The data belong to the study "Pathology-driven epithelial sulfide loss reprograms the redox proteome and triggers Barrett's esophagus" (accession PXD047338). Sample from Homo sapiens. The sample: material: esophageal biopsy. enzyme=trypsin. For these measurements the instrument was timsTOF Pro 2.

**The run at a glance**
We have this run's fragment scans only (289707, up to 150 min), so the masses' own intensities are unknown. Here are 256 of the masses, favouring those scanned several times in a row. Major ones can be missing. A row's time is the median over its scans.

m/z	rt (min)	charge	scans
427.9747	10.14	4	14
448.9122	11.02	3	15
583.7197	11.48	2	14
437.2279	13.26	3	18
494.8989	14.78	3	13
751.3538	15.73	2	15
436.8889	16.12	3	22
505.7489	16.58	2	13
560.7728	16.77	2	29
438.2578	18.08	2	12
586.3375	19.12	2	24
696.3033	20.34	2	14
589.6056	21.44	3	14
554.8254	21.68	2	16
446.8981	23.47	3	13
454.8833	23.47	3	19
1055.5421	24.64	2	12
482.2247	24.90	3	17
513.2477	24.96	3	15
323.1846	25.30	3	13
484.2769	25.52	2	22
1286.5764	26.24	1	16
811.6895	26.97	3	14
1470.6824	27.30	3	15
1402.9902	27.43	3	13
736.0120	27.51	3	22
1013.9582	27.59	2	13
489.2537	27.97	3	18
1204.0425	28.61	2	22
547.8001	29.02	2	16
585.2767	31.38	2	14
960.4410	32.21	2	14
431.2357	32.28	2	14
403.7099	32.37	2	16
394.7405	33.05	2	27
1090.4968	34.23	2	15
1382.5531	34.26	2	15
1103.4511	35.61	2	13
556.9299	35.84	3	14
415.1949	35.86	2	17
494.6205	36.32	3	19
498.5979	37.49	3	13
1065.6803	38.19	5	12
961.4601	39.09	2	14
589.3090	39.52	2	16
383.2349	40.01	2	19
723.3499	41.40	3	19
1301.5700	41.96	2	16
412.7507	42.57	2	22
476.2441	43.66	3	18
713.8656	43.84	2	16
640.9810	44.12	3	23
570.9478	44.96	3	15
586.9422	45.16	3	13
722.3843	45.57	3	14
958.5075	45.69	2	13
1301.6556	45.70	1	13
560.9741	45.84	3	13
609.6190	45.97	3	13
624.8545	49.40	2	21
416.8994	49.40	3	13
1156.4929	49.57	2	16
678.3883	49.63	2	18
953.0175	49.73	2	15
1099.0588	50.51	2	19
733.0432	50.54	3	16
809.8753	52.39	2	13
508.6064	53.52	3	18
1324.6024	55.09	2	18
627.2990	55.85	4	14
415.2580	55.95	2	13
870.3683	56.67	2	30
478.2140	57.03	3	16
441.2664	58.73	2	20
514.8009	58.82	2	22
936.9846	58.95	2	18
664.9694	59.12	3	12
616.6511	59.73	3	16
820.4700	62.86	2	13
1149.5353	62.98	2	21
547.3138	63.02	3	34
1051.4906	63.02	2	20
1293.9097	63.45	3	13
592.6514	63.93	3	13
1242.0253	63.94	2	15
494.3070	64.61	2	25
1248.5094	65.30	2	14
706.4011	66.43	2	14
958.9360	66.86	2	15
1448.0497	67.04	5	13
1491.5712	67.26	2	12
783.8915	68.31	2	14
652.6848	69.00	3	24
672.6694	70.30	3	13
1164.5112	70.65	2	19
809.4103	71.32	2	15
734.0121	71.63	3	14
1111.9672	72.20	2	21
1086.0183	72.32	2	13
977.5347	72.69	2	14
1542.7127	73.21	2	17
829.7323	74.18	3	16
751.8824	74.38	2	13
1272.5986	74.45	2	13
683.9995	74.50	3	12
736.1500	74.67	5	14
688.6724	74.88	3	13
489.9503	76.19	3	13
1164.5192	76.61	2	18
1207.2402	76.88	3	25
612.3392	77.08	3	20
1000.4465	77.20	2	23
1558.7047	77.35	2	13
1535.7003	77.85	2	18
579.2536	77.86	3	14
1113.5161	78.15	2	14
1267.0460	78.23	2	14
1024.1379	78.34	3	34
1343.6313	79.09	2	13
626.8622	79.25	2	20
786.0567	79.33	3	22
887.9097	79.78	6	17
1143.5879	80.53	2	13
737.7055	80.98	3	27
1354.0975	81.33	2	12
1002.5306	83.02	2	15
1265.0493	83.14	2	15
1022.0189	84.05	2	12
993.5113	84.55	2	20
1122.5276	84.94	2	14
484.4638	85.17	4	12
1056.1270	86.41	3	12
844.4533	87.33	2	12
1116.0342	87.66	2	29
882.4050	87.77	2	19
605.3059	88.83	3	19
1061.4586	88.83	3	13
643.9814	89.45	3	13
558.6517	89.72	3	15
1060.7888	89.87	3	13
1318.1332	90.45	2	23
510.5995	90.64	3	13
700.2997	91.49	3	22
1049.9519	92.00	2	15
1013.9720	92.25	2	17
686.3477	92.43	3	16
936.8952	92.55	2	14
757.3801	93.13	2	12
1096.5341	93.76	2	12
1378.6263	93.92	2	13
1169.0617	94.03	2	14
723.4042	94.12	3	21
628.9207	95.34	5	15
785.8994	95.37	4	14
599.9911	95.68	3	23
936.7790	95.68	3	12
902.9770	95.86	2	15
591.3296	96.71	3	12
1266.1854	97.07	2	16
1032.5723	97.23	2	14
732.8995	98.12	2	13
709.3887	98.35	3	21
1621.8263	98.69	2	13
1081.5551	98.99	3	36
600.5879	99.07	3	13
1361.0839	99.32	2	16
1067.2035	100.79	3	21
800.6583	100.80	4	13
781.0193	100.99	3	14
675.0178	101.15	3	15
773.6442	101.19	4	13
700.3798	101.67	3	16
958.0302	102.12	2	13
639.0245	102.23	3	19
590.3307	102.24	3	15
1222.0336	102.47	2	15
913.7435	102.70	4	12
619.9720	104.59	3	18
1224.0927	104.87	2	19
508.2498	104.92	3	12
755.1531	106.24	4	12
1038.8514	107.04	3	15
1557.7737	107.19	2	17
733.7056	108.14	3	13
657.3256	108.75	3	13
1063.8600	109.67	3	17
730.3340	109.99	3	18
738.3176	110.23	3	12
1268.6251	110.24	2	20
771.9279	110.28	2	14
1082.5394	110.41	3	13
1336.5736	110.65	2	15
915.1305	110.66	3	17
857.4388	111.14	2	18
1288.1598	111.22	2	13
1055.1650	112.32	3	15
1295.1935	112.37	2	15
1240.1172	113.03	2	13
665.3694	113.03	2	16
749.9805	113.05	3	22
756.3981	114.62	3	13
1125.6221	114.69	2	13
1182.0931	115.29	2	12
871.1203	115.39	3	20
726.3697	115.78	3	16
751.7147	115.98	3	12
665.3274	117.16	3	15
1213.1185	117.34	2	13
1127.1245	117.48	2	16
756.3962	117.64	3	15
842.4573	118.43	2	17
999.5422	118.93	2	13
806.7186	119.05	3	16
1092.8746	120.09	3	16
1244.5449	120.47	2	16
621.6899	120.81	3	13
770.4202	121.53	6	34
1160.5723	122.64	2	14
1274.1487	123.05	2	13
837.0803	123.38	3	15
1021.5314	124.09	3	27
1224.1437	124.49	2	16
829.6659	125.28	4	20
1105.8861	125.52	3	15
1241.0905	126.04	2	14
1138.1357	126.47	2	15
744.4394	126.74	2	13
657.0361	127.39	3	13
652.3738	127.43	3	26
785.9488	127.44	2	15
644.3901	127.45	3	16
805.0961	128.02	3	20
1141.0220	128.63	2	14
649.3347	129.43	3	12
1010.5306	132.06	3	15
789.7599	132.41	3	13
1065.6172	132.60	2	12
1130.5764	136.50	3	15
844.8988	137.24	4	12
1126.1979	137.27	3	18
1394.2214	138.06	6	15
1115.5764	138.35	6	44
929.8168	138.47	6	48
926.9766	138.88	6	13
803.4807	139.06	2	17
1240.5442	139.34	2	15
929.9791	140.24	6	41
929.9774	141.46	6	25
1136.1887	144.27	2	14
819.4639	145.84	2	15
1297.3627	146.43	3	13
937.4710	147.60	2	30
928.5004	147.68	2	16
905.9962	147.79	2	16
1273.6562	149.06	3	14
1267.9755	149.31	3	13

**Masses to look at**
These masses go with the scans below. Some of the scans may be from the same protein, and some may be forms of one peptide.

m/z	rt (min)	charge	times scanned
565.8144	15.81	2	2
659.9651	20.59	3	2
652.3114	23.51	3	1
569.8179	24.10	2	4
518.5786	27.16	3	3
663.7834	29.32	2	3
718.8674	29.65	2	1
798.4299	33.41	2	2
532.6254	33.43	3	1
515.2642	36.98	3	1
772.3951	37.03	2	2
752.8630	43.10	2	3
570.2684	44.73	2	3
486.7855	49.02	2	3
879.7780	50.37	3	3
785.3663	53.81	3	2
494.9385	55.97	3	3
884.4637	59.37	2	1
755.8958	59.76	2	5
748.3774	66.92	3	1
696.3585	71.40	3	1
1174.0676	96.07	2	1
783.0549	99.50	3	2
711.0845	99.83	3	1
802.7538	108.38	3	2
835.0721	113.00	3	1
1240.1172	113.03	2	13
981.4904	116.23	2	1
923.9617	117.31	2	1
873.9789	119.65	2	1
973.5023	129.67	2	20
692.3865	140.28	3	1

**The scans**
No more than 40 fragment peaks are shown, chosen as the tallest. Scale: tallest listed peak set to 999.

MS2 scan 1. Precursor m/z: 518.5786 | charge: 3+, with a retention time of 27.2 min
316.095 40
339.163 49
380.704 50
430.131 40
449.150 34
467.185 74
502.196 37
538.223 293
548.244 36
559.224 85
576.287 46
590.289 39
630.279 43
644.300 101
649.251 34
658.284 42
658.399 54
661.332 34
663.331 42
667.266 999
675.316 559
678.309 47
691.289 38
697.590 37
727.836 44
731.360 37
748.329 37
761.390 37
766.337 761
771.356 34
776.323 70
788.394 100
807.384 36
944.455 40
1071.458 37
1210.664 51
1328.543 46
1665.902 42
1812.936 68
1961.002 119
Call: VKEGM[Oxidation]NIVEAM[Dioxidation]ER
Match confidence: 0.85
Next best: anything else, probability 0.15
Fragment annotation: 467.19 [y3]; 538.22 [y4]; 649.25 [y5-H2O]; 658.28 [b6-NH3]; 667.27 [y5]; 675.32 [b6]; 727.84 [y12 2+]; 748.33 [y6-H2O]; 766.34 [y6]; 771.36 [b7-NH3]; 788.39 [b7]

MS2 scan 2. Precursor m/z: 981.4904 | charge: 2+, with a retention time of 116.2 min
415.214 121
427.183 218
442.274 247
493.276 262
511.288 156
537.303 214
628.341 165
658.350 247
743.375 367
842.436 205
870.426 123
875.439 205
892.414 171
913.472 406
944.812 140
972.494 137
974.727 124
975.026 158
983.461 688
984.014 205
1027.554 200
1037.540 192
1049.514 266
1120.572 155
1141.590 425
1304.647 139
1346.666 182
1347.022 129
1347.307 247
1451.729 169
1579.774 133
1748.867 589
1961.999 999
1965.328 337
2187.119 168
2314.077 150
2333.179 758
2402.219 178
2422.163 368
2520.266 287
Call: no confident match

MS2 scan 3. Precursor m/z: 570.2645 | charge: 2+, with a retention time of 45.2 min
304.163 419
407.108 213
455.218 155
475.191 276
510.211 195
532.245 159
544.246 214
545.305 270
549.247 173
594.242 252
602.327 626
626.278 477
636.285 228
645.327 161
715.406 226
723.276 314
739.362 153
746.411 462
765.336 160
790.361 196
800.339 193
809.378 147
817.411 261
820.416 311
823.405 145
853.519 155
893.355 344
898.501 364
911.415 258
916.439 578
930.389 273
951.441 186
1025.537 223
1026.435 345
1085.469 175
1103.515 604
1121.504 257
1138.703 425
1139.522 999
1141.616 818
Call: LDGDLGQIER and an aluminium ion in place of three protons (+23.958 Da), position not fixed by the fragments
Match confidence: 0.90
Fragment annotation: 304.16 [y2]; 407.11 [b4-H2O]; 545.31 [y4]; 602.33 [y5]; 715.41 [y6]; 723.28 [b7]; 911.42 [y8]; 1026.44 [y9]; 1139.52 [precursor]

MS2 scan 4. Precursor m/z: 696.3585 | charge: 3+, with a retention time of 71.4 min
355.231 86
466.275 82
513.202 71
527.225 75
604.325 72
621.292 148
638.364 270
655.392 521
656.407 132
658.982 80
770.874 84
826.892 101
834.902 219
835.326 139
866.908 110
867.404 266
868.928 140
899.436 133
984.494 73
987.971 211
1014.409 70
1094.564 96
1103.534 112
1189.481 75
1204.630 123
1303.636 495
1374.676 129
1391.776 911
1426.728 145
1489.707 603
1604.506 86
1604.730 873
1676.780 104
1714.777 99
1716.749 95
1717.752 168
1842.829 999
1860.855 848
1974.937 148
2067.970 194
Call: ILQQDWSDLM[Oxidation]ADPAGVRR
Match confidence: 0.90
Fragment annotation: 355.23 [b3]; 638.36 [y6-NH3]; 655.39 [y6]; 834.90 [y15-CH4SO 2+]; 866.91 [y15 2+]; 1303.64 [y12]; 1489.71 [y13]; 1604.73 [y14]; 1714.78 [y15-H2O]; 1842.83 [y16-H2O]; 1860.86 [y16]

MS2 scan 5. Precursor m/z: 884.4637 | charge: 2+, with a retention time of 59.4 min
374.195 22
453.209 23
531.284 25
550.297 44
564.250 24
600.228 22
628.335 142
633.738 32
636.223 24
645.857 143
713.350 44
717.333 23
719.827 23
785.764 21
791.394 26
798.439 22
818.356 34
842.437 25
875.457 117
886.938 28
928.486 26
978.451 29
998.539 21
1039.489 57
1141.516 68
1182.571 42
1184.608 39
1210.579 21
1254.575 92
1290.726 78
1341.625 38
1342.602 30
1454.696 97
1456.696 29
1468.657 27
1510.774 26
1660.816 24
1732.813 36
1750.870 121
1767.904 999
Call: EKVVQDAALTYQQFK
Match confidence: 0.90
Fragment annotation: 550.30 [y4]; 713.35 [y5]; 875.46 [precursor-H2O 2+]; 998.54 [y8]; 1184.61 [y10]; 1510.77 [y13]

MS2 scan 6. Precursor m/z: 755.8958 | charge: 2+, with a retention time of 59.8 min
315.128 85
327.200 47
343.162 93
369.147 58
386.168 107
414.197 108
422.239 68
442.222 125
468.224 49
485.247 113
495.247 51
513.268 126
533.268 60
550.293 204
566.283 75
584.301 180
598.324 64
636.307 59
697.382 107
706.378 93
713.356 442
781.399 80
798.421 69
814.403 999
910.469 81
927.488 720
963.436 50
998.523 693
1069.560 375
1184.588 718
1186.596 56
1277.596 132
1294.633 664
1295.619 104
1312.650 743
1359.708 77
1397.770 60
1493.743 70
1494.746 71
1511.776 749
Compared with scan 5, the neutral mass is about 257.14 Da lighter. Recurring here: that scan's y4, y5, y8 and y10.
Call: VVQDAALTYQQFK
Match confidence: 0.99
Fragment annotation: 315.13 [internal QDA]; 327.20 [b3]; 414.20 [internal VQDA]; 422.24 [y3]; 442.22 [b4]; 495.25 [b5-H2O]; 513.27 [b5]; 533.27 [y4-NH3]; 550.29 [y4]; 566.28 [b6-H2O]; 584.30 [b6]; 697.38 [b7]; 713.36 [y5]; 781.40 [b8-NH3]; 798.42 [b8]; 814.40 [y6]; 910.47 [y7-NH3]; 927.49 [y7]; 998.52 [y8]; 1069.56 [y9]; 1184.59 [y10]; 1294.63 [y11-H2O]; 1295.62 [y11-NH3]; 1312.65 [y11]

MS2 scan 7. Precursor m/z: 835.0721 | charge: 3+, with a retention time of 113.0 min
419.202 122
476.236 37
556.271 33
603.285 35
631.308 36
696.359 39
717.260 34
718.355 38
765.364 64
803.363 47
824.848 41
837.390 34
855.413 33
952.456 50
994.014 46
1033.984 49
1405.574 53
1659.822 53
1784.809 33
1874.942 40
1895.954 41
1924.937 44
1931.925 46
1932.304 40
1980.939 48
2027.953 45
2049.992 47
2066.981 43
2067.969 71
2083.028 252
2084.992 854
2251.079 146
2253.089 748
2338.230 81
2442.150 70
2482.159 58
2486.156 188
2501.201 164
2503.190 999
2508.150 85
Call: none found

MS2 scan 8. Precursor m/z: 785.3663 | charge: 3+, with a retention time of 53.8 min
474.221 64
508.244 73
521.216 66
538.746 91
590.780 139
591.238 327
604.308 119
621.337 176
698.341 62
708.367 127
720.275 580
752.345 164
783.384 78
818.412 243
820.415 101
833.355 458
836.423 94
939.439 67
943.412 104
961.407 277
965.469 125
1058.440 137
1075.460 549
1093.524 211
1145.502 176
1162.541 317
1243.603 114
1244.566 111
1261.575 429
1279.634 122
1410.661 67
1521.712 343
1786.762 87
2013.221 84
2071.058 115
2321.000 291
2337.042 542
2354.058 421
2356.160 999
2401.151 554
Call: QHELLSQEQSVNQLEDDGER
Match confidence: 0.98
Fragment annotation: 508.24 [b4]; 538.75 [b9-NH3 2+]; 590.78 [b10 2+]; 591.24 [y5]; 604.31 [b5-NH3]; 621.34 [b5]; 708.37 [b6]; 720.28 [y6]; 818.41 [b7-H2O]; 833.36 [y7]; 836.42 [b7]; 943.41 [y8-H2O]; 961.41 [y8]; 965.47 [b8]; 1058.44 [y9-NH3]; 1075.46 [y9]; 1093.52 [b9]; 1162.54 [b10-H2O]; 1261.58 [y11]; 1279.63 [b11]; 1521.71 [b13]

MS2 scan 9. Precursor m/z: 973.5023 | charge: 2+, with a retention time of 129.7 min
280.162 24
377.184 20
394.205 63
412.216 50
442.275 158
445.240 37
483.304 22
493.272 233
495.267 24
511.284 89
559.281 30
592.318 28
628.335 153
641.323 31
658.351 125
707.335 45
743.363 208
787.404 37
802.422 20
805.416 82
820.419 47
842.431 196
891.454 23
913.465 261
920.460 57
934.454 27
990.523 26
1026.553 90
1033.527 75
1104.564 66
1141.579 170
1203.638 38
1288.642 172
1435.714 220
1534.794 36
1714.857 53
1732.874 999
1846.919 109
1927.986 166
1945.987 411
Call: VNPTVFFDIAVDGEPLGR
Match confidence: 0.99
Fragment annotation: 394.21 [b4-H2O]; 412.22 [b4]; 442.28 [y4]; 445.24 [internal PTVF]; 493.27 [b5-H2O]; 511.28 [b5]; 628.34 [y6]; 641.32 [b6-NH3]; 658.35 [b6]; 707.34 [internal PTVFFD]; 743.36 [y7]; 787.40 [b7-H2O]; 805.42 [b7]; 842.43 [y8]; 913.47 [y9]; 1026.55 [y10]; 1033.53 [b9]; 1104.56 [b10]; 1141.58 [y11]; 1203.64 [b11]; 1288.64 [y12]; 1435.71 [y13]; 1534.79 [y14]; 1714.86 [b16]; 1732.87 [y16]; 1846.92 [y17]; 1945.99 [precursor]

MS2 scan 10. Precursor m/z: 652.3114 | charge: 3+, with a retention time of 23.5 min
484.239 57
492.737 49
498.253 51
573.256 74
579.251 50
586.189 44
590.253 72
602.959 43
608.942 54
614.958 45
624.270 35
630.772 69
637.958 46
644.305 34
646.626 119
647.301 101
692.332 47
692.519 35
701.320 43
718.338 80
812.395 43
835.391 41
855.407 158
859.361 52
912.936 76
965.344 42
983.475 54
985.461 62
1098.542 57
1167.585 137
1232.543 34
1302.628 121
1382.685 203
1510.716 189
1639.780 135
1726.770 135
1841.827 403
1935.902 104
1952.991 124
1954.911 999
Call: LN[Deamidated]SEQSQALQHQQETGR
Match confidence: 0.65
Next best: LNSEQSQALQHQQETGR at M+1, probability 0.15; LNSEQSQ[Deamidated]ALQHQQETGR, probability 0.05
Fragment annotation for the leading candidate: 573.26 [b5]; 646.63 [precursor-NH3 3+]; 701.32 [y6-NH3]; 718.34 [y6]; 855.41 [y7]; 983.48 [y8]; 1167.59 [y10]; 1382.69 [y12]; 1510.72 [y13]; 1639.78 [y14]; 1841.83 [y16]; 1954.91 [precursor]

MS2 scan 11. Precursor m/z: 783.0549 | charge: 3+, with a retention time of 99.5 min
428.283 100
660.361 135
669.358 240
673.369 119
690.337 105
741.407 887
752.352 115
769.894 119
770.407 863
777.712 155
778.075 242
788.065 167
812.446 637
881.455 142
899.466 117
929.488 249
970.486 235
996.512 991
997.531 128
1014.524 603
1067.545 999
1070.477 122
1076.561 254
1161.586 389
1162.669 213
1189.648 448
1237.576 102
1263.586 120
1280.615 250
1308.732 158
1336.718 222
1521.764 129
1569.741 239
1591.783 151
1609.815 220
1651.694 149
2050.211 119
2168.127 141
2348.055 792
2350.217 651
Call: GFEATLVQEAPIPAEPGALQER with an aluminium ion in place of three protons (+23.958 Da); the site is not settled
Match confidence: 0.40
Next best: anything else, probability 0.60
Fragment annotation: 673.37 [y6]; 770.41 [y7]; 881.46 [y8-H2O]; 899.47 [y8]; 970.49 [y9]; 1067.55 [y10]; 1070.48 [b10]; 1263.59 [b12-NH3]; 1280.62 [b12]

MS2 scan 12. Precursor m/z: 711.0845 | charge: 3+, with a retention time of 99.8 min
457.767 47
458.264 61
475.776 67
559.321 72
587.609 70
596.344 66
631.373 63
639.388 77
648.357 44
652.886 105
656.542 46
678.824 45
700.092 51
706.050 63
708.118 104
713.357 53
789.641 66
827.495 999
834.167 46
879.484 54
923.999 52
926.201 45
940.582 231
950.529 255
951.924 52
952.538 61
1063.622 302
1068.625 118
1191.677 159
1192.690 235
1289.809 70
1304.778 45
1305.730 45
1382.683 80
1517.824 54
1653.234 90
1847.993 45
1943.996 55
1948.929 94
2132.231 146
Call: LSTRPVGPAALQLPVALNSVK
Match confidence: 0.90
Fragment annotation: 458.26 [b4]; 475.78 [b10 2+]; 596.34 [b12 2+]; 631.37 [y6]; 652.89 [b13 2+]; 827.50 [y8]; 940.58 [y9]; 950.53 [b10]; 1063.62 [b11]; 1068.63 [y10]; 1191.68 [b12]; 1304.78 [b13]

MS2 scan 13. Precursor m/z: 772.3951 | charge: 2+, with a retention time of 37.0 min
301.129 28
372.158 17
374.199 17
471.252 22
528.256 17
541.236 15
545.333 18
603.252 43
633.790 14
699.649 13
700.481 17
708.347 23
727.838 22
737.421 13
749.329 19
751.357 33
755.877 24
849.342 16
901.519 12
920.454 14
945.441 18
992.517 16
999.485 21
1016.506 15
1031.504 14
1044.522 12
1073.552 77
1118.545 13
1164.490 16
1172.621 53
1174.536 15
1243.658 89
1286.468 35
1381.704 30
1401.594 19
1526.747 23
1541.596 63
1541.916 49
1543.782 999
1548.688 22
Call: YHAVGDQLDLREK
Match confidence: 0.90
Fragment annotation: 301.13 [b2]; 528.26 [b5]; 545.33 [y4]; 901.52 [y7]; 1073.55 [y9]; 1172.62 [y10]; 1243.66 [y11]; 1543.78 [precursor]

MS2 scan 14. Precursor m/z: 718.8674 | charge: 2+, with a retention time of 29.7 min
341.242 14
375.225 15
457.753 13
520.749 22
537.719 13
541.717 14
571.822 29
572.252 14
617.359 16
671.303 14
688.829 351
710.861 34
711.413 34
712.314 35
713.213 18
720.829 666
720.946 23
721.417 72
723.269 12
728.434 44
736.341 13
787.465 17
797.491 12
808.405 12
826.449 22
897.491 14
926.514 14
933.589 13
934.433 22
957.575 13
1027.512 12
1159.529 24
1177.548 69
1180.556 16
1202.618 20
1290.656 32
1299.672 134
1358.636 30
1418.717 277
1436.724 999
Call: HPQAEEIEKDIK
Match confidence: 0.90
Fragment annotation: 375.23 [y3]; 934.43 [b8]; 1159.53 [b10-H2O]; 1177.55 [b10]; 1202.62 [y10]; 1290.66 [b11]; 1299.67 [y11]

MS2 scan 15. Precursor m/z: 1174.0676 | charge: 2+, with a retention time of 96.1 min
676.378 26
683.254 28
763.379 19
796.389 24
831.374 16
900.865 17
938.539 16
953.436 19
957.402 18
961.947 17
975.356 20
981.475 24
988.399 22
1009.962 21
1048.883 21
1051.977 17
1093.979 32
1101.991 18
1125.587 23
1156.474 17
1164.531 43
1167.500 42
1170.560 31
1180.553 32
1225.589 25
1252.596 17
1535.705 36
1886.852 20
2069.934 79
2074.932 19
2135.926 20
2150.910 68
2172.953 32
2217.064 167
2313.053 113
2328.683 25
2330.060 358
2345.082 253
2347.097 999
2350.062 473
Call: HTGPGILSM[Oxidation]ANAGPNTNGSQFFI
Match confidence: 0.55
Next best: anything else, probability 0.45
Fragment annotation: 676.38 [b7]; 981.48 [b10]; 1164.53 [y11-NH3]; 1252.60 [y12]; 1535.71 [b16]

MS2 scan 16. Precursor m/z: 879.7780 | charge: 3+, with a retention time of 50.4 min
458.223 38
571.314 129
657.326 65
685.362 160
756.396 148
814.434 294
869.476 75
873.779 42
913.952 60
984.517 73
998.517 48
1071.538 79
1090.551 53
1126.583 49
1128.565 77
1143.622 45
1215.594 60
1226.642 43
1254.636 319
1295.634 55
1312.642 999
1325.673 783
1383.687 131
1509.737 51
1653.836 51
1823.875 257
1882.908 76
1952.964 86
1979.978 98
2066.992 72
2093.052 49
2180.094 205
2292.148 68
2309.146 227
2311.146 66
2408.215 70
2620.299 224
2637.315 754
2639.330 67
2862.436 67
Call: ASAVESLRPSQQAPSGSDLANPQAQK
Match confidence: 0.99
Fragment annotation: 458.22 [b5]; 571.31 [y5]; 685.36 [y6]; 756.40 [y7]; 814.43 [b8]; 869.48 [y8]; 873.78 [precursor-H2O 3+]; 984.52 [y9]; 998.52 [b10]; 1071.54 [y10]; 1090.55 [y21 2+]; 1126.58 [b11]; 1128.57 [y11]; 1215.59 [y12]; 1226.64 [a12]; 1254.64 [b12]; 1295.63 [y13-NH3]; 1312.64 [y13]; 1325.67 [b13]; 1383.69 [y14]; 1509.74 [b15]; 1653.84 [b17]; 1823.88 [y18]; 1952.96 [b20]; 1979.98 [y19]; 2066.99 [b21]; 2093.05 [y20]; 2180.09 [y21]; 2292.15 [b23]; 2309.15 [y22]; 2408.22 [y23]; 2637.32 [precursor]

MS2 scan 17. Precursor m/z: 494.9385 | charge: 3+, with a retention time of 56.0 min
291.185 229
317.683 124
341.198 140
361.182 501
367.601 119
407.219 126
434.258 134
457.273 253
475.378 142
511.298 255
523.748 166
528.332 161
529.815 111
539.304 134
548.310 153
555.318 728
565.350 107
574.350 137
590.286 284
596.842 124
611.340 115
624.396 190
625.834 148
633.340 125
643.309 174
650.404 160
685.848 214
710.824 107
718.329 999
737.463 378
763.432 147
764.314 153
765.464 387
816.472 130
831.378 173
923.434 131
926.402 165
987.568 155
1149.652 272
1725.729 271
Call: none found

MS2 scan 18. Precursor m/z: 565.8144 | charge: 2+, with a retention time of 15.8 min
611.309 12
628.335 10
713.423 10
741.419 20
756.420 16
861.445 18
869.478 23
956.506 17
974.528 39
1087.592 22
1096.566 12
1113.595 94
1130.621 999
Call: RLTQEIQSR
Match confidence: 0.90
Fragment annotation: 611.31 [b5-NH3]; 628.34 [b5]; 713.42 [a6]; 741.42 [b6]; 861.45 [y7]; 869.48 [b7]; 956.51 [b8]; 974.53 [y8]; 1130.62 [precursor]

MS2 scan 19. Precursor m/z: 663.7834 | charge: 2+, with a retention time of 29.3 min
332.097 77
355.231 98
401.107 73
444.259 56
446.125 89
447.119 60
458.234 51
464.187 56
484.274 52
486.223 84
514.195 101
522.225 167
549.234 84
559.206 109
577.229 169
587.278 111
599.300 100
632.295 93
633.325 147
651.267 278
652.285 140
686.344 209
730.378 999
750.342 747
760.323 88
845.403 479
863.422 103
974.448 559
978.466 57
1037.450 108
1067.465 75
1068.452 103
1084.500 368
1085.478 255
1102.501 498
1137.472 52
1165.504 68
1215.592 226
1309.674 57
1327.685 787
Call: EGM[Dioxidation]NIVEAM[Oxidation]ER
Match confidence: 0.35
Next best: anything else, probability 0.65
Fragment annotation: 332.10 [b3-H2O]; 446.13 [b4-H2O]; 447.12 [b4-NH3]; 458.23 [y4-CH4SO]; 522.23 [y4]; 559.21 [b5-H2O]; 577.23 [b5]; 587.28 [y5-CH4SO]; 651.27 [y5]; 686.34 [y6-CH4SO]; 750.34 [y6]; 845.40 [y7-H2O]; 863.42 [y7]

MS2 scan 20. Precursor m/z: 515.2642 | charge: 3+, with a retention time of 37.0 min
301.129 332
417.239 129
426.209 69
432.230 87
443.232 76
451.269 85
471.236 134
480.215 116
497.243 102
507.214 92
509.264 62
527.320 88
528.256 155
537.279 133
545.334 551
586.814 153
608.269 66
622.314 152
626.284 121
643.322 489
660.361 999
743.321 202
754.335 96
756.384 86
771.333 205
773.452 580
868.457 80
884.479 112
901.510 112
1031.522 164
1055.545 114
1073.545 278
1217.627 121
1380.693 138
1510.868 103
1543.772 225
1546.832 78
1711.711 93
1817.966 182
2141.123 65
The same neutral mass as scan 13, at another charge and at about the same time. Shared peaks include scan 13's b2, b5, y4, y7 and y9.
Call: YHAVGDQLDLREK
Match confidence: 0.99
Fragment annotation: 301.13 [b2]; 471.24 [b4]; 509.26 [precursor-H2O 3+]; 527.32 [y4-H2O]; 528.26 [b5]; 537.28 [y9 2+]; 545.33 [y4]; 586.81 [y10 2+]; 660.36 [y5]; 771.33 [b7]; 773.45 [y6]; 884.48 [y7-NH3]; 901.51 [y7]; 1055.55 [y9-H2O]; 1073.55 [y9]; 1380.69 [y12]; 1543.77 [precursor]

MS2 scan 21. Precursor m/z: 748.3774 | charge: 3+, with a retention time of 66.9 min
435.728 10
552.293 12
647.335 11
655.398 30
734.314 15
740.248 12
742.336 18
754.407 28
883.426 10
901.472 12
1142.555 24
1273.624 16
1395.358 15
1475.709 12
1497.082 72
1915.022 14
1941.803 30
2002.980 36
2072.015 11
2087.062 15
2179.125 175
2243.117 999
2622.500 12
Call: RILQQDWSDLM[Oxidation]ADPAGVRR
Match confidence: 0.60
Next best: anything else, probability 0.40
Fragment annotation: 655.40 [y6]; 754.41 [b6]; 1142.56 [b9]; 2087.06 [y18]

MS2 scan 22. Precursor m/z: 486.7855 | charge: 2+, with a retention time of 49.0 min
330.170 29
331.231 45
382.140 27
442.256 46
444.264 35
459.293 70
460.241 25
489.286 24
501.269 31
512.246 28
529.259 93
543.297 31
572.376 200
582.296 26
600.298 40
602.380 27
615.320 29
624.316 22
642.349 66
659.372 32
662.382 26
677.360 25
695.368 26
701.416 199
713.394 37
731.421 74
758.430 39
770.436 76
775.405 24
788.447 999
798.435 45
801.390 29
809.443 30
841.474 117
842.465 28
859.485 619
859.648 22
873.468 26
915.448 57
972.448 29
Call: LASELQALK
Match confidence: 0.99
Fragment annotation: 331.23 [y3]; 459.29 [y4]; 572.38 [y5]; 642.35 [b6]; 695.37 [b7-H2O]; 701.42 [y6]; 713.39 [b7]; 770.44 [y7-H2O]; 788.45 [y7]; 809.44 [b8-NH3]; 841.47 [y8-H2O]; 842.47 [y8-NH3]; 859.49 [y8]

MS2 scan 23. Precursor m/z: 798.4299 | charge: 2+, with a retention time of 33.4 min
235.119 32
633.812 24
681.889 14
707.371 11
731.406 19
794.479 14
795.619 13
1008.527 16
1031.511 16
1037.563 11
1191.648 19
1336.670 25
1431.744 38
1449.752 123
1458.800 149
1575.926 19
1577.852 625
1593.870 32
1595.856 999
Call: HPAVGPIQAHQEALK
Match confidence: 0.99
Fragment annotation: 235.12 [b2]; 707.37 [y6-H2O]; 1008.53 [b10]; 1037.56 [y9]; 1191.65 [y11]; 1336.67 [b13]; 1431.74 [b14-H2O]; 1449.75 [b14]; 1458.80 [y14]; 1595.86 [precursor]

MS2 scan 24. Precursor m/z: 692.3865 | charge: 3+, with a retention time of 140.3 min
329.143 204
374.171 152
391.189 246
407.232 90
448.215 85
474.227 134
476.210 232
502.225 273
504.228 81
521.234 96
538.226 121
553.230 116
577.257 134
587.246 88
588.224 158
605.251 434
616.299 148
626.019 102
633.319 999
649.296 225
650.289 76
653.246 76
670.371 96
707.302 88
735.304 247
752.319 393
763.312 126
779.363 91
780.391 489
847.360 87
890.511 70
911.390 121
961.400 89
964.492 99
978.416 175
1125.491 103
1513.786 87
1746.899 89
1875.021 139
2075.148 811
Call: SLKEAEVLLKDLFLDVDK
Match confidence: 0.60
Next best: anything else, probability 0.40
Fragment annotation: 964.49 [y8]; 1875.02 [y16]
Likely also present: DVNFEFPEFQL [z=2] - 329.14 [b3]; 407.23 [y3]; 780.39 [y6]; 978.42 [b8]; 1125.49 [b9]

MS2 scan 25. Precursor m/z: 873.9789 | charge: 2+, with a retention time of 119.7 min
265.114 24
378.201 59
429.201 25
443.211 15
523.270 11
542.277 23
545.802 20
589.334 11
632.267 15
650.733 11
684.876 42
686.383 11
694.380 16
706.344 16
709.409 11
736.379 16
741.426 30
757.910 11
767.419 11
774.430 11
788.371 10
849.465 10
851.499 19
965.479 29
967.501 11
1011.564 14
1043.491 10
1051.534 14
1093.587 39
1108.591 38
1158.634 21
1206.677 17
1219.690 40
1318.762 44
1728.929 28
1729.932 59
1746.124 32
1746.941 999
Call: EAEVLLKDLFLDVDK
Match confidence: 0.90
Fragment annotation: 429.20 [b4]; 542.28 [b5]; 684.88 [b12-H2O 2+]; 709.41 [y12 2+]; 736.38 [y6]; 849.47 [y7]; 1011.56 [b9]; 1158.63 [b10]; 1318.76 [y11]; 1746.94 [precursor]

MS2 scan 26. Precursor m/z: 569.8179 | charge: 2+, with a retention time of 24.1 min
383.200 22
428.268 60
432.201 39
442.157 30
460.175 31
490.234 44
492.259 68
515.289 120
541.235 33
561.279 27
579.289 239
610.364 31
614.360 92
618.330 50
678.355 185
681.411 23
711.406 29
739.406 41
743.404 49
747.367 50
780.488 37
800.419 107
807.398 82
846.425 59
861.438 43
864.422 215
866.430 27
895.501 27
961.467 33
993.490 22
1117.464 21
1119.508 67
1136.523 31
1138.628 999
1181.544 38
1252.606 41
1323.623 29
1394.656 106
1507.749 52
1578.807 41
Call: SRDVAPLPQR
Match confidence: 0.90
Fragment annotation: 383.20 [y3-NH3]; 610.36 [y5]; 681.41 [y6]; 739.41 [b7]; 780.49 [y7]; 895.50 [y8]; 1138.63 [precursor]
Likely also present: KALAAAGYDVEKNNSR [z=3] - 490.23 [y4]; 618.33 [y5]; 961.47 [y8]; 1323.62 [y12]; 1507.75 [y14]

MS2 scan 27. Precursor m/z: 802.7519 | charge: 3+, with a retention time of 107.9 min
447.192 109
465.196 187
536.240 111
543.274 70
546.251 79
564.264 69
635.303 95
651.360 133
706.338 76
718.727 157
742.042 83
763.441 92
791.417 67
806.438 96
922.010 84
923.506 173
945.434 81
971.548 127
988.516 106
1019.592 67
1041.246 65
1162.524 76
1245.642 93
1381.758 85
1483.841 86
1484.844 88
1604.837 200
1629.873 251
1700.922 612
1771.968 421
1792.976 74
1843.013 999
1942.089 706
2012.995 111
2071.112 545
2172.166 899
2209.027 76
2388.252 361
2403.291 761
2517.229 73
Call: AYTEVAAAQQQLLQQLEFARK
Match confidence: 0.90
Fragment annotation: 447.19 [b4-H2O]; 465.20 [b4]; 546.25 [b5-H2O]; 564.26 [b5]; 635.30 [b6]; 706.34 [b7]; 763.44 [y6]; 806.44 [y13-H2O 2+]; 922.01 [y16 2+]; 971.55 [y17 2+]; 1483.84 [y12-H2O]; 1484.84 [y12-H2O iso1]; 1700.92 [y14]; 1771.97 [y15]; 1843.01 [y16]; 1942.09 [y17]; 2071.11 [y18]; 2172.17 [y19]

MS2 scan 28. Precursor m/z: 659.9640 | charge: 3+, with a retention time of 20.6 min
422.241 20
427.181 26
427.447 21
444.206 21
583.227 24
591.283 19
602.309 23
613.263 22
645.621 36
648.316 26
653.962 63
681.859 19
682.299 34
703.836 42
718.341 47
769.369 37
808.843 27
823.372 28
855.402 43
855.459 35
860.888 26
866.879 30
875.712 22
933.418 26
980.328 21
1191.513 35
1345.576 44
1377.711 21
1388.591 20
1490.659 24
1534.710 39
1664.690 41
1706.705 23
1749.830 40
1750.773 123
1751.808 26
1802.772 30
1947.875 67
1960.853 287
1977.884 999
Call: unknown

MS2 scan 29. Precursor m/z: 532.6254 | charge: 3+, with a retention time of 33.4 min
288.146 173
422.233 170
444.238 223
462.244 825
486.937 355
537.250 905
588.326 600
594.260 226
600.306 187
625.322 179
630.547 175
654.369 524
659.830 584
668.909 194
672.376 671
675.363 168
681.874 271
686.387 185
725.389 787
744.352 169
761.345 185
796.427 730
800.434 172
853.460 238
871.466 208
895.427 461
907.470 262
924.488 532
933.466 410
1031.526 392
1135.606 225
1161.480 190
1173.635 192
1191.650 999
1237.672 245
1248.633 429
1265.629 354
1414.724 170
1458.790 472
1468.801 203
Call: HPAVGPIQAHQEALK
Match confidence: 0.99
Fragment annotation: 288.15 [b3-H2O]; 444.24 [b5-H2O]; 462.24 [b5]; 486.94 [y14 3+]; 588.33 [y5]; 654.37 [b7-H2O]; 659.83 [b13-H2O 2+]; 672.38 [b7]; 725.39 [y6]; 796.43 [y7]; 800.43 [b8]; 853.46 [b9-H2O]; 871.47 [b9]; 907.47 [y8-NH3]; 924.49 [y8]; 1173.64 [y11-H2O]; 1191.65 [y11]; 1265.63 [b12]; 1458.79 [y14]

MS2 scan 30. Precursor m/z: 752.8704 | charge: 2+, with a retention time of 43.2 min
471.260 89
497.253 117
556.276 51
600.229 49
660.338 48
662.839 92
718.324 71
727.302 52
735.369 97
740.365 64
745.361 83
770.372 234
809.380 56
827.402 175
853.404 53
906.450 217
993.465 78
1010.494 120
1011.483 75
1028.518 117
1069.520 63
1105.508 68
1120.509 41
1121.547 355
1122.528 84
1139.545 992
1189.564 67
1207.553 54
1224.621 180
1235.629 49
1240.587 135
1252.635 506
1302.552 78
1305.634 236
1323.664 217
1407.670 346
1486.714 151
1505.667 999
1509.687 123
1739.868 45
Call: SQVRPSDGPSQIAY
Match confidence: 0.99
Fragment annotation: 471.26 [b4]; 660.34 [y6-H2O]; 735.37 [y7]; 770.37 [b7]; 809.38 [b8-H2O]; 827.40 [b8]; 906.45 [b9-H2O]; 993.47 [b10-H2O]; 1011.48 [b10]; 1121.55 [b11-H2O]; 1122.53 [b11-NH3]; 1139.55 [b11]; 1252.64 [b12]; 1305.63 [b13-H2O]; 1323.66 [b13]

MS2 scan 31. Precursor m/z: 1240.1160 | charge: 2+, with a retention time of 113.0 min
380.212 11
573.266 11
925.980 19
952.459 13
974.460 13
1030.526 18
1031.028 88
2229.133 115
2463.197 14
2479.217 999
Call: YSPAPGGPPGAPTELLQQLEAEEK
Match confidence: 0.60
Next best: anything else, probability 0.40
Fragment annotation: 573.27 [b6]; 952.46 [b11]; 1031.03 [y20 2+]; 2229.13 [y22]; 2479.22 [precursor]

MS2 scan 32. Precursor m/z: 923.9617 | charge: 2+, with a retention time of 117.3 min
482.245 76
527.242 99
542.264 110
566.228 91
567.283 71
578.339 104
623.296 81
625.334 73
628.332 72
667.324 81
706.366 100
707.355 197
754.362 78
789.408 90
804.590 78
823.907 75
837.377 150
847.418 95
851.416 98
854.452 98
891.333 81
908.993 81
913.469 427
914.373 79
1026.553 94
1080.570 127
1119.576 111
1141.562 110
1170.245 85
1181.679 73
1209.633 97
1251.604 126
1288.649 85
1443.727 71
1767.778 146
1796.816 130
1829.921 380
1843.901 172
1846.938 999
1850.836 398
Compared with scan 9, the neutral mass is about 99.08 Da lighter. The peaks in common include scan 9's y6, y9, y10, y11 and y12.
Call: NPTVFFDIAVDGEPLGR
Match confidence: 0.75
Next best: anything else, probability 0.25
Fragment annotation: 542.26 [b5-NH3]; 628.33 [y6]; 706.37 [b6]; 913.47 [y9]; 1026.55 [y10]; 1141.56 [y11]; 1288.65 [y12]

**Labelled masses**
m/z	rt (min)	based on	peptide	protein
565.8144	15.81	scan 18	RLTQEIQSR	EVPL
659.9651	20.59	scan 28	not assigned	-
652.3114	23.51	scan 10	LN[Deamidated]SEQSQALQHQQETGR (modification uncertain)	EVPL
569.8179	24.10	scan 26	SRDVAPLPQR	EVPL
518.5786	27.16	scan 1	VKEGM[Oxidation]NIVEAM[Dioxidation]ER	PPIA
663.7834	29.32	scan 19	EGM[Dioxidation]NIVEAM[Oxidation]ER (only a guess)	PPIA, if the peptide is right
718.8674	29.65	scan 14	HPQAEEIEKDIK	EVPL
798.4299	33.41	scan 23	HPAVGPIQAHQEALK	EVPL (or a close relative)
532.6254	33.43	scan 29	HPAVGPIQAHQEALK	EVPL (or a close relative)
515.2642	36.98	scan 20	YHAVGDQLDLREK	EVPL
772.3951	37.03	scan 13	YHAVGDQLDLREK	EVPL
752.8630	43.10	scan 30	SQVRPSDGPSQIAY	EVPL
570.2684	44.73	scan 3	LDGDLGQIER with an aluminium ion in place of three protons (+23.958 Da) (unlocalised)	EVPL
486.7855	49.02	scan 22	LASELQALK	EVPL
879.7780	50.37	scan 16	ASAVESLRPSQQAPSGSDLANPQAQK	EVPL
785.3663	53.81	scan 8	QHELLSQEQSVNQLEDDGER	EVPL
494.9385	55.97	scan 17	not assigned	-
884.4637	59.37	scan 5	EKVVQDAALTYQQFK	EVPL
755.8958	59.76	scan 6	VVQDAALTYQQFK	EVPL
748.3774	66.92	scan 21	RILQQDWSDLM[Oxidation]ADPAGVRR (uncertain)	EVPL (or a close relative), if the peptide is right
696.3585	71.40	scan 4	ILQQDWSDLM[Oxidation]ADPAGVRR	EVPL (or a close relative)
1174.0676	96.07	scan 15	HTGPGILSM[Oxidation]ANAGPNTNGSQFFI (uncertain)	PPIA, if the peptide is right
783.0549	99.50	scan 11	GFEATLVQEAPIPAEPGALQER, carrying an aluminium ion in place of three protons (+23.958 Da) at an undetermined site (only a guess)	EVPL, if the peptide is right
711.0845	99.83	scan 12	LSTRPVGPAALQLPVALNSVK	EVPL
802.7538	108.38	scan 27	AYTEVAAAQQQLLQQLEFARK	EVPL
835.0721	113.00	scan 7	not assigned	-
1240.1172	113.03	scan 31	YSPAPGGPPGAPTELLQQLEAEEK (uncertain)	EVPL, if the peptide is right
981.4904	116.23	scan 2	not assigned	-
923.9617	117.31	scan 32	NPTVFFDIAVDGEPLGR (uncertain)	PPIA, if the peptide is right
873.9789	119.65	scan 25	EAEVLLKDLFLDVDK	EVPL (or a close relative)
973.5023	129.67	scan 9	VNPTVFFDIAVDGEPLGR	PPIA
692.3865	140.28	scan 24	SLKEAEVLLKDLFLDVDK (uncertain)	EVPL (or a close relative), if the peptide is right

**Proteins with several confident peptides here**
- Scans 1 and 9: 2 peptides of Peptidyl-prolyl cis-trans isomerase A (PPIA, P62937). These scans cover residues 2-19 and 132-144 of its 165 residues. Scans 15, 19 and 32 may belong here too.
- Scans 3, 4, 5, 6, 8, 10, 12, 13, 14, 16, 18, 20, 22, 23, 25, 26, 27, 29 and 30: 17 peptides of Envoplakin (EVPL, Q92817). These scans cover residues 69-85, 89-103, 109-120, 249-266, 273-292, 298-312, 399-408, 481-489, 501-526, 534-543, 594-614, 731-756, 772-785, 792-800 and 863-883 of its 2033 residues. 3 of the peptides could also come from a close relative. Scans 11, 21, 24 and 31 may belong here too.